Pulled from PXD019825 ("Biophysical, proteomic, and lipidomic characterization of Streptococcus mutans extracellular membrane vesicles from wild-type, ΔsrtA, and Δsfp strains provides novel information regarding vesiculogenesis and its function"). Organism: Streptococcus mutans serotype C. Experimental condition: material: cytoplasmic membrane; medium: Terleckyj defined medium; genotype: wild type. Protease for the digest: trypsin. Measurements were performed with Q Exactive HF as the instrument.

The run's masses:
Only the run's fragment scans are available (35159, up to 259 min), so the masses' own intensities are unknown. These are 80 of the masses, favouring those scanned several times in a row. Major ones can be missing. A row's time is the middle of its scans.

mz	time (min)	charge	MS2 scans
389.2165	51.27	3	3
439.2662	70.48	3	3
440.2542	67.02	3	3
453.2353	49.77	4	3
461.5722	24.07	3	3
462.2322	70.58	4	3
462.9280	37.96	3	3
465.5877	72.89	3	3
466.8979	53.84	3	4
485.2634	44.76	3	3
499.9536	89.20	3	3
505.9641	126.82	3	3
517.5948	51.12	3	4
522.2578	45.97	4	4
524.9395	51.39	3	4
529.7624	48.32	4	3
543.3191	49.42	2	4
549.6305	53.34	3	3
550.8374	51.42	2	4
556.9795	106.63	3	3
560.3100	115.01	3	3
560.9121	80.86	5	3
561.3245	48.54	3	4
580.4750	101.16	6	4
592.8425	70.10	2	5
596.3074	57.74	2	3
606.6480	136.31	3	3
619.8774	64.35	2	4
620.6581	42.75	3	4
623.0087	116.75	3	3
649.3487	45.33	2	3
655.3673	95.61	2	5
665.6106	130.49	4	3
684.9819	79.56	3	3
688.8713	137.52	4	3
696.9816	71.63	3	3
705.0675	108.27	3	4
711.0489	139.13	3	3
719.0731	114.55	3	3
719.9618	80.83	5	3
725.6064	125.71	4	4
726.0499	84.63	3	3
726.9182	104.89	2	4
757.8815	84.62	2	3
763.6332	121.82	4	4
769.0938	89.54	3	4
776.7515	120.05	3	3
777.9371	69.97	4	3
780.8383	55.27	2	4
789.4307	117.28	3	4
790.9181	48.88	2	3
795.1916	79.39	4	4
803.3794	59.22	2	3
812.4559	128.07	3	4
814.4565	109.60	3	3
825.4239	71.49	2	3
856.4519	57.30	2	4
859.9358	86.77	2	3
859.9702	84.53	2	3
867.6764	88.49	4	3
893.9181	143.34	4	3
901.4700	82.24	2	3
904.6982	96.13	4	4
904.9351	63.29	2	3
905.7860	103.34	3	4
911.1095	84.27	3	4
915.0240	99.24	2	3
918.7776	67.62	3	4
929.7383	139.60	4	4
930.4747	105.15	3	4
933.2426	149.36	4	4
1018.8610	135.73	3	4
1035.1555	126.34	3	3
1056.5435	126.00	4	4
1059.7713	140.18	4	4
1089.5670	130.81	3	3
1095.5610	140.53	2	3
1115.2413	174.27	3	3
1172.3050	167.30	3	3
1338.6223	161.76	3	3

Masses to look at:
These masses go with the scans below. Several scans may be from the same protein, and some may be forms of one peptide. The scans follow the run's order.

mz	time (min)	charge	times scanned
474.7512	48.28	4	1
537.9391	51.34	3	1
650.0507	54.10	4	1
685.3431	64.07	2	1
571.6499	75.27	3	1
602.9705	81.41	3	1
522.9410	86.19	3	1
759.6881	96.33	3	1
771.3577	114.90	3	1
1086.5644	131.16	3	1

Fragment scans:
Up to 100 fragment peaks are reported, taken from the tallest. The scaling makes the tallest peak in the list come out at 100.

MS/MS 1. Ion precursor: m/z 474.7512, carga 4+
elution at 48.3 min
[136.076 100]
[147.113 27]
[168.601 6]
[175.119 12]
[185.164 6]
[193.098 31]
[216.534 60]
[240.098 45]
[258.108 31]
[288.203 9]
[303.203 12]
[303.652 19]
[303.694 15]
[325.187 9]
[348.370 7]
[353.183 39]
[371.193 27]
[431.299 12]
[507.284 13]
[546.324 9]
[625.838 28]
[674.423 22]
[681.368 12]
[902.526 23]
Best match: EQLFQGYQDLKDKGVK
Confidence: very high
Identified fragments: 136.08 (imm Y); 147.11 (y1); 240.10 (b2-H2O); 258.11 (b2); 303.20 (y3); 353.18 (b3-H2O); 371.19 (b3); 431.30 (y4); 507.28 (y9-NH3^2); 546.32 (y5); 625.84 (y11^2); 674.42 (y6); 902.53 (y8)

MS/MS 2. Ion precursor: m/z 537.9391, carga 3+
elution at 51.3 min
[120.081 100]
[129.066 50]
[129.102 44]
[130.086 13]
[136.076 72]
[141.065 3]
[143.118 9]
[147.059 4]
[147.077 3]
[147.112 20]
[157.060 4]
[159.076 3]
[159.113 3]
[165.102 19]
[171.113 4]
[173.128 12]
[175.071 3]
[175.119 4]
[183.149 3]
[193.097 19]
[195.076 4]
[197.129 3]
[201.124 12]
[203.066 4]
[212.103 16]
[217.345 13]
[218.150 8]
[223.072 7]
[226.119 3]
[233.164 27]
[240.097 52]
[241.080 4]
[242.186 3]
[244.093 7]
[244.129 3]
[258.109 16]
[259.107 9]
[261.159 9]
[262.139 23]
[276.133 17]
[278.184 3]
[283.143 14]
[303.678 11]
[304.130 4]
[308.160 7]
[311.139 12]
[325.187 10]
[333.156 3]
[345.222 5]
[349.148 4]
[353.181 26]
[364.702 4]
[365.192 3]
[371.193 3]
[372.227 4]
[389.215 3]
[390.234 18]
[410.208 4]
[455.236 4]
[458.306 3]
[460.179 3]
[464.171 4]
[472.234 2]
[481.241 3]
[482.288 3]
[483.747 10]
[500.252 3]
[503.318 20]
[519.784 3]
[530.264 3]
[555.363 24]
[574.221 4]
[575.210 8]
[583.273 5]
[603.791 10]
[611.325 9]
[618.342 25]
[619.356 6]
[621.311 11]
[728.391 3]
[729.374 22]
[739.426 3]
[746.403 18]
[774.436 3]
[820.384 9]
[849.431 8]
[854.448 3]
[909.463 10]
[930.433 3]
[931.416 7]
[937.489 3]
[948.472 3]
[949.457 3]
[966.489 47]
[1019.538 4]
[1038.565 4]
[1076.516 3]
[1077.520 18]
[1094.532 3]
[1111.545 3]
Compared with scan 1, this peptide measures about 284.18 Da lighter. The peaks in common include that scan's b2, b3 and y1. Moved by the same mass, divided by the ion's charge: that scan's y5 to 262.14 (y2 here), y6 to 390.23 (y3 here), y8 to 618.34 (y5 here), y11^2 to 483.75 (y8^2 here).
Best match: EQLFQGYQDLKDK
Confidence: very high
Identified fragments: 120.08 (imm F); 129.10 (y1-H2O); 130.09 (y1-NH3); 136.08 (imm Y); 147.11 (y1); 233.16 (int. LF-CO); 240.10 (b2-H2O); 241.08 (b2-NH3); 242.19 (int. LK); 244.09 (int. QD); 244.13 (y2-H2O); 258.11 (b2); 261.16 (int. LF); 262.14 (y2); 276.13 (int. FQ); 333.16 (int. FQG); 349.15 (int. QGY); 353.18 (b3-H2O); 364.70 (y6-H2O^2); 365.19 (y6-NH3^2); 371.19 (b3); 372.23 (y3-H2O); 389.22 (int. QLF); 390.23 (y3); 455.24 (y7^2); 483.75 (y8^2); 500.25 (b4-H2O); 503.32 (y4); 618.34 (y5); 621.31 (y10^2); 728.39 (y6-H2O); 729.37 (y6-NH3); 746.40 (y6); 909.46 (y7); 948.47 (y8-H2O); 949.46 (y8-NH3); 966.49 (y8); 1077.52 (y9-NH3)

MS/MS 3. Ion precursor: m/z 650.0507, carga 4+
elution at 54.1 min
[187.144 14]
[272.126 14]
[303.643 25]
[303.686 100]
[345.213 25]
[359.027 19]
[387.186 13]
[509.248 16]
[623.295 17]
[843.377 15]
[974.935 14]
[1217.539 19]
Best match: VGDTLVIHDTGAHGFSM[+15.9949]GYNYNGR
Confidence: low
Identified fragments: 272.13 (b3); 387.19 (int. GDTL); 509.25 (y4); 623.30 (y5); 843.38 (y7); 1217.54 (y11-CH4SO)

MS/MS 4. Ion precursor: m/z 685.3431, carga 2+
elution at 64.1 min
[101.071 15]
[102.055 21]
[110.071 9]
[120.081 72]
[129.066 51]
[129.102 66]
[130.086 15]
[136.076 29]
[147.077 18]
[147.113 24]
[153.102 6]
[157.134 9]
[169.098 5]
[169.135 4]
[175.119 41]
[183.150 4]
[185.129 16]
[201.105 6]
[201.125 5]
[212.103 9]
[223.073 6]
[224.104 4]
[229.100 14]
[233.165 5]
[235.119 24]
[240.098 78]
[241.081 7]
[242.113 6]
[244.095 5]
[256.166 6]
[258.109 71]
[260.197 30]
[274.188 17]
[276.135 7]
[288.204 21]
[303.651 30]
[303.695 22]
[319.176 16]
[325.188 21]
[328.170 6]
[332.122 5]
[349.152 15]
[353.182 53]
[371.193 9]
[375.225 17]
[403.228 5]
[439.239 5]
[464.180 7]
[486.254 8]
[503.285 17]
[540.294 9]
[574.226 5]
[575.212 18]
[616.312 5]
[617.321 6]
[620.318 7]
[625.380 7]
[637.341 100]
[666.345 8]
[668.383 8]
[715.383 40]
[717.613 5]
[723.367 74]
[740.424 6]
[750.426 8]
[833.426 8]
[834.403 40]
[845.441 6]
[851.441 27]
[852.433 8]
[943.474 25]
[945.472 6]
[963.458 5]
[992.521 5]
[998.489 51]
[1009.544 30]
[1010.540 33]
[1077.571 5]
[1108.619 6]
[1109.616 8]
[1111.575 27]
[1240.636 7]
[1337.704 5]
Best match: EQLFQGYQDLK at M+1
Confidence: very high
Identified fragments: 101.07 (imm Q); 102.06 (a1); 120.08 (imm F); 129.10 (y1-H2O); 130.09 (y1-NH3); 136.08 (imm Y); 147.11 (y1); 240.10 (b2-H2O); 241.08 (b2-NH3); 244.10 (int. QD); 258.11 (b2); 260.20 (y2); 276.14 (int. FQ); 349.15 (int. QGY); 353.18 (b3-H2O); 371.19 (b3); 375.23 (y3); 464.18 (int. GYQD); 486.25 (y4-NH3); 503.29 (y4); 620.32 (y10^2); 666.35 (y5); 723.37 (y6); 833.43 (y7-H2O); 834.40 (y7-NH3); 851.44 (y7); 998.49 (y8); 1111.58 (y9)

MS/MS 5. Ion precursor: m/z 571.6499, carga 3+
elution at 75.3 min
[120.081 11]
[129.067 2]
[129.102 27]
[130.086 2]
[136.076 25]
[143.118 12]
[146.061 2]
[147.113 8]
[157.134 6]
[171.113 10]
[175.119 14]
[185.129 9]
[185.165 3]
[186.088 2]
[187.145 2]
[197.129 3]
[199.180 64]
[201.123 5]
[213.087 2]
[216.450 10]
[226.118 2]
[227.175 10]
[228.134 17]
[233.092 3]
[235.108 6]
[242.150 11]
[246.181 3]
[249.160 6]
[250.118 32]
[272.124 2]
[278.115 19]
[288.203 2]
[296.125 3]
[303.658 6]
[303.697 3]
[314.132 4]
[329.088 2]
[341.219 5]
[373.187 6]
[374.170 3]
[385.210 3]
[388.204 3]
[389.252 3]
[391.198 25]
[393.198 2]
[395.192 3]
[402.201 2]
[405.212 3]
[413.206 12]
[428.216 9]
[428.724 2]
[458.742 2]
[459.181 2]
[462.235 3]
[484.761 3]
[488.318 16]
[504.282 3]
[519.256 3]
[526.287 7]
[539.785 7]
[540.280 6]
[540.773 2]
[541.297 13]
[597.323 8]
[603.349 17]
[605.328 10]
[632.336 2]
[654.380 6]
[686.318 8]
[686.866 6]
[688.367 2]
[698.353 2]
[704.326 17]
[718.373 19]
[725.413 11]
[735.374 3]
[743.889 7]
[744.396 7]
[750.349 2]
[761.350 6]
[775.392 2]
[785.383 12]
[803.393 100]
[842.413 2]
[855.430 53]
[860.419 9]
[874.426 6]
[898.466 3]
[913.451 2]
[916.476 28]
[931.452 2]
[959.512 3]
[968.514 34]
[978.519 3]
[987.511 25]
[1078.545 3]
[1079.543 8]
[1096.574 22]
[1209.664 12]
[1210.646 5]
Best match: LINYLQIHDDVTLR
Confidence: very high
Identified fragments: 136.08 (imm Y); 175.12 (y1); 199.18 (a2); 227.18 (b2); 288.20 (y2); 341.22 (b3); 389.25 (y3); 391.20 (int. INY); 405.21 (int. YLQ); 428.22 (y7^2); 484.76 (y8^2); 488.32 (y4); 504.28 (b4); 519.26 (int. NYLQ); 539.79 (y9-H2O^2); 540.28 (y9-NH3^2); 603.35 (y5); 605.33 (y10^2); 686.87 (y11^2); 718.37 (y6); 735.37 (y12-NH3^2); 743.89 (y12^2); 744.40 (y12^2 iso1); 855.43 (y7); 968.51 (y8); 1079.54 (y9-NH3); 1096.57 (y9); 1209.66 (y10)

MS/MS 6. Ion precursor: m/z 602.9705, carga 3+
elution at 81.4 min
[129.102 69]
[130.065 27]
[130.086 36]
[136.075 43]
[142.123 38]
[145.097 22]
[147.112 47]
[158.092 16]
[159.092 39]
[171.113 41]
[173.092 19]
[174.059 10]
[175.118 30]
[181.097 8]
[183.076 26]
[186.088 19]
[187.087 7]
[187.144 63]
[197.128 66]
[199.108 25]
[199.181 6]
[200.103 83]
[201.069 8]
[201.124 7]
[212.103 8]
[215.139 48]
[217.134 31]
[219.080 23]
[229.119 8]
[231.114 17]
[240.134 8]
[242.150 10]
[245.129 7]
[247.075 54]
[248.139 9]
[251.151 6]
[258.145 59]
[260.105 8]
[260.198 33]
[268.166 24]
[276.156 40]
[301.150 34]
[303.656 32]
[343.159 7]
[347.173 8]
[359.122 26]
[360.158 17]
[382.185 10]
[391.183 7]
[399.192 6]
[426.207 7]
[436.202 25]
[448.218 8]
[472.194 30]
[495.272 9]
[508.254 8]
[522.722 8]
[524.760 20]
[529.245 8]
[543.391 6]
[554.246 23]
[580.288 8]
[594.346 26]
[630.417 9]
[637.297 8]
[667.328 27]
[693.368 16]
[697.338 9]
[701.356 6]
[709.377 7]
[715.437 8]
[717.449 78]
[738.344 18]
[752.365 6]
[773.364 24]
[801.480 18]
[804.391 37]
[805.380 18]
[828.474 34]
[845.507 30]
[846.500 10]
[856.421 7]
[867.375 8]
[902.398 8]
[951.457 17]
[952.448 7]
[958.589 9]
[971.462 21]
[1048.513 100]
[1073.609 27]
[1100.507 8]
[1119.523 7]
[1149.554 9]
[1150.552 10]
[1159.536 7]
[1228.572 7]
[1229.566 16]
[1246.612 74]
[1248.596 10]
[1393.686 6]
Best match: ITAQFPTPFHLYDEK
Confidence: high
Identified fragments: 129.10 (y1-H2O); 130.09 (y1-NH3); 136.08 (imm Y); 147.11 (y1); 187.09 (y3-H2O^2); 187.14 (a2); 197.13 (b2-H2O); 215.14 (b2); 258.15 (y2-H2O); 268.17 (b3-H2O); 276.16 (y2); 301.15 (int. TAQ); 347.17 (int. AQF); 382.19 (int. PFH); 391.18 (y3); 448.22 (int. TAQF); 495.27 (int. PFHL); 524.76 (y8^2); 554.25 (y4); 580.29 (int. PTPFH); 667.33 (y5); 693.37 (int. PTPFHL); 697.34 (y11^2); 752.37 (y12-H2O^2); 773.36 (int. PFHLYD); 804.39 (y6); 951.46 (y7); 1048.51 (y8); 1149.55 (y9); 1150.55 (y9 iso1); 1246.61 (y10); 1393.69 (y11)
Probably co-isolated: MDLQSSLAVLK [z=2] - 247.08 (b2); 260.20 (y2); 360.16 (b3); 630.42 (y6); 717.45 (y7); 845.51 (y8); 958.59 (y9)

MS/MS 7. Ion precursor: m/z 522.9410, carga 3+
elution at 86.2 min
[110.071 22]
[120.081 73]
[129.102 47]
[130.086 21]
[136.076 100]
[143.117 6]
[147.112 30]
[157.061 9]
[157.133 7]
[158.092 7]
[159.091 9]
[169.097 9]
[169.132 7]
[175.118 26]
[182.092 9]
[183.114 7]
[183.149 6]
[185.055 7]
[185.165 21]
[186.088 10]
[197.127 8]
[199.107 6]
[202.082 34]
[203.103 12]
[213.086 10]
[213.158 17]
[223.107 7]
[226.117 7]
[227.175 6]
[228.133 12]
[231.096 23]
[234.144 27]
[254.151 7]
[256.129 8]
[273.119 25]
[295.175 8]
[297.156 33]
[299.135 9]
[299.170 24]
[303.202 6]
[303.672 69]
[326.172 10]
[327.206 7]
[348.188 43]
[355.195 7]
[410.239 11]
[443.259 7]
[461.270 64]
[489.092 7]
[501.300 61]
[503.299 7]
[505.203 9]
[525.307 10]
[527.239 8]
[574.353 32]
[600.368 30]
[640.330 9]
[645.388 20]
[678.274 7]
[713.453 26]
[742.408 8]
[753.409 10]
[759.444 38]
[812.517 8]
Best match: SNAATSYINAIINSK
Confidence: very high
Identified fragments: 129.10 (y1-H2O); 130.09 (y1-NH3); 136.08 (imm Y); 147.11 (y1); 185.06 (b2-NH3); 202.08 (b2); 234.14 (y2); 273.12 (b3); 299.17 (int. INA); 348.19 (y3); 443.26 (y4-H2O); 461.27 (y4); 574.35 (y5); 645.39 (y6); 678.27 (b7-NH3); 742.41 (y7-NH3)

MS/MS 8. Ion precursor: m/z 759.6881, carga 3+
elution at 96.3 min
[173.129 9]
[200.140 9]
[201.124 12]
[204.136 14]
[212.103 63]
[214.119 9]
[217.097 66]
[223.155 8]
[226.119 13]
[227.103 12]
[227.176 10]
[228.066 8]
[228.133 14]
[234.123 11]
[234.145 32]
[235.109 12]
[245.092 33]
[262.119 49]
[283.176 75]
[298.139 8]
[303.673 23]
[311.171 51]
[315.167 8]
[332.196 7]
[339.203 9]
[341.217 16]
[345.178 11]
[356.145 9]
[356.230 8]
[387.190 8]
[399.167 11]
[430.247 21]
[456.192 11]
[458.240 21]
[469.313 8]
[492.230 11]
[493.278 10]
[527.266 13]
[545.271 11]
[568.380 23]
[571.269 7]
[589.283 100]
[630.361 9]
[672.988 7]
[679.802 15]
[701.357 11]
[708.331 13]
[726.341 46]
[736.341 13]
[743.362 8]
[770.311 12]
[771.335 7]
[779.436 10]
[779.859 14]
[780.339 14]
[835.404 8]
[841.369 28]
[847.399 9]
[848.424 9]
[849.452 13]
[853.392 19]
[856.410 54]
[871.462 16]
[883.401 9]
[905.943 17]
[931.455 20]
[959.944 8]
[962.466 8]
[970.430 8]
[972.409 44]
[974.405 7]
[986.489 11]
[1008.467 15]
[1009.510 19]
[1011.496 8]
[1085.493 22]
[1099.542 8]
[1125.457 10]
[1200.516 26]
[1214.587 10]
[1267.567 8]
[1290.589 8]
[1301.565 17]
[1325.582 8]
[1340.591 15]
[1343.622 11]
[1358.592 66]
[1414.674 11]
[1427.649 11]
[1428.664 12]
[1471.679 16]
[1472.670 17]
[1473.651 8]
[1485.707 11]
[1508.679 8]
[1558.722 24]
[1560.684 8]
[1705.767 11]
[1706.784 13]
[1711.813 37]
Best match: FNPGGVFSLGTDIMDHPEESK
Confidence: very high
Identified fragments: 212.10 (int. PGG); 214.12 (int. GGV); 234.12 (a2); 234.15 (y2); 245.09 (b2-NH3); 262.12 (b2); 311.17 (int. PGGV); 345.18 (y3-H2O); 356.15 (int. PEE); 387.19 (int. LGTD); 399.17 (b4-NH3); 456.19 (b5-NH3); 458.24 (int. PGGVF); 492.23 (y4); 545.27 (int. PGGVFS); 571.27 (y5-H2O); 589.28 (y5); 679.80 (y12^2); 708.33 (y6-H2O); 726.34 (y6); 736.34 (y13^2); 771.34 (y14-NH3^2); 779.86 (y14^2); 841.37 (y7); 853.39 (y15^2); 959.94 (y18^2); 972.41 (y8); 1008.47 (y19^2); 1085.49 (y9); 1200.52 (y10); 1301.57 (y11); 1340.59 (y12-H2O); 1358.59 (y12); 1471.68 (y13); 1472.67 (y13 iso1); 1558.72 (y14); 1705.77 (y15); 1706.78 (y15 iso1)
Probably co-isolated: HIVYTSFYNAATEATFTLAR [z=3] - 701.36 (b6); 779.44 (y7); 848.42 (b7); 1011.50 (b8)

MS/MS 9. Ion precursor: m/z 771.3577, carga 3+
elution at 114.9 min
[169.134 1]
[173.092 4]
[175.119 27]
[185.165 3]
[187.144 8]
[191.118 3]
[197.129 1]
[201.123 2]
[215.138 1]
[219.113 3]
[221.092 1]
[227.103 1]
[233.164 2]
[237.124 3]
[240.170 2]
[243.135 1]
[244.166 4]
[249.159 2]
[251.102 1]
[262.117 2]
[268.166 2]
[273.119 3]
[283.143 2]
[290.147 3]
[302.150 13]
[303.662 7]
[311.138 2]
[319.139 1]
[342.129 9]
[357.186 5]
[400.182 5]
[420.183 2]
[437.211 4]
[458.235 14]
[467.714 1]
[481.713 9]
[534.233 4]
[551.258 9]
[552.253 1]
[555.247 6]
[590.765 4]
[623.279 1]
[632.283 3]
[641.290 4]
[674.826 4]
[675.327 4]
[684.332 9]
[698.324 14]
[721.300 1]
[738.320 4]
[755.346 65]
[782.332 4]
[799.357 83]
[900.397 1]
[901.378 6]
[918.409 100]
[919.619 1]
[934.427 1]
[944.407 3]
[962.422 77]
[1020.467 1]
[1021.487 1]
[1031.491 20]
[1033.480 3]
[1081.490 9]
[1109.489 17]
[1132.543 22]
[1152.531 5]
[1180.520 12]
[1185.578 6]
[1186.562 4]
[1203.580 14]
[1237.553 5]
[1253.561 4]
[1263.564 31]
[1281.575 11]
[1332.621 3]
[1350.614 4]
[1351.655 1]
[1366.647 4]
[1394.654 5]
Best match: RAETPEDYFATLYGFNFDR
Confidence: very high
Identified fragments: 173.09 (int. AT); 175.12 (y1); 187.14 (int. TL-CO); 197.13 (int. TL-H2O); 215.14 (int. TL); 219.11 (y3^2); 221.09 (int. YG); 227.10 (int. PE); 262.12 (int. FN); 273.12 (y2-NH3); 283.14 (int. YF-CO); 290.15 (y2); 311.14 (int. YF); 319.14 (int. GFN); 342.13 (int. PED); 357.19 (b3); 400.18 (b7^2); 420.18 (y3-NH3); 437.21 (y3); 458.24 (b4); 481.71 (b8^2); 534.23 (y4-NH3); 551.26 (y4); 555.25 (b9^2); 590.77 (b10^2); 632.28 (b11-H2O^2); 641.29 (b11^2); 684.33 (b6); 698.32 (y5); 738.32 (y6-NH3); 755.35 (y6); 782.33 (b7-NH3); 799.36 (b7); 900.40 (y7-H2O); 901.38 (y7-NH3); 918.41 (y7); 934.43 (a8); 944.41 (b8-H2O); 962.42 (b8); 1031.49 (y8); 1081.49 (a9); 1109.49 (b9); 1132.54 (y9); 1152.53 (a10); 1180.52 (b10); 1185.58 (y10-H2O); 1186.56 (y10-NH3); 1203.58 (y10); 1263.56 (b11-H2O); 1281.58 (b11); 1332.62 (y11-H2O); 1394.65 (b12)

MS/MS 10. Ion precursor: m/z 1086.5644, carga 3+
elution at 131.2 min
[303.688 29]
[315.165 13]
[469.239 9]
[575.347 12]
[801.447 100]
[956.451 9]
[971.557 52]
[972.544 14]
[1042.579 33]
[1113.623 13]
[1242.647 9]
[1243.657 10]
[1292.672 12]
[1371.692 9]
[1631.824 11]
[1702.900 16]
Best match: SINATINLDAYEHIAFLEEAAGLPETVSLR
Confidence: high
Identified fragments: 315.17 (b3); 469.24 (b5-H2O); 575.35 (y5); 801.45 (y7); 971.56 (y9); 1042.58 (y10); 1113.62 (y11); 1242.65 (y12); 1243.66 (y12 iso1); 1371.69 (y13); 1702.90 (y16)

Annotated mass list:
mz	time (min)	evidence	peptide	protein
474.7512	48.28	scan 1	EQLFQGYQDLKDKGVK	Diaminopimelate decarboxylase (A0AAX1K2E6)
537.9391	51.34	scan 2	EQLFQGYQDLKDK	Diaminopimelate decarboxylase (A0AAX1K2E6)
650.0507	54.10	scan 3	VGDTLVIHDTGAHGFSM[+15.9949]GYNYNGR (uncertain)	Diaminopimelate decarboxylase (A0AAX1K2E6), if the peptide is right
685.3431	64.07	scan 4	EQLFQGYQDLK at M+1	Diaminopimelate decarboxylase (A0AAX1K2E6)
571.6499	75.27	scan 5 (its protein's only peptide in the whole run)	LINYLQIHDDVTLR	DUF1803 domain-containing protein (A0AAX1K2H4) (rests on one peptide)
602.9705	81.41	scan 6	ITAQFPTPFHLYDEK	Diaminopimelate decarboxylase (A0AAX1K2E6)
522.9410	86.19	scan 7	SNAATSYINAIINSK	Glucan-binding protein B (Q938V1)
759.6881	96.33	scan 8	FNPGGVFSLGTDIMDHPEESK	Diaminopimelate decarboxylase (A0AAX1K2E6)
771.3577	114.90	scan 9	RAETPEDYFATLYGFNFDR	Diaminopimelate decarboxylase (A0AAX1K2E6)
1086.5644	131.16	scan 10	SINATINLDAYEHIAFLEEAAGLPETVSLR	Diaminopimelate decarboxylase (A0AAX1K2E6)

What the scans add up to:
- Scans 1, 2, 4, 6, 8, 9 and 10: 7 peptides of Diaminopimelate decarboxylase (IGS65_000180, A0AAX1K2E6). These scans cover residues 14-28, 110-160, 166-181 and 398-416 of its 416 residues. Scan 3 may belong here too.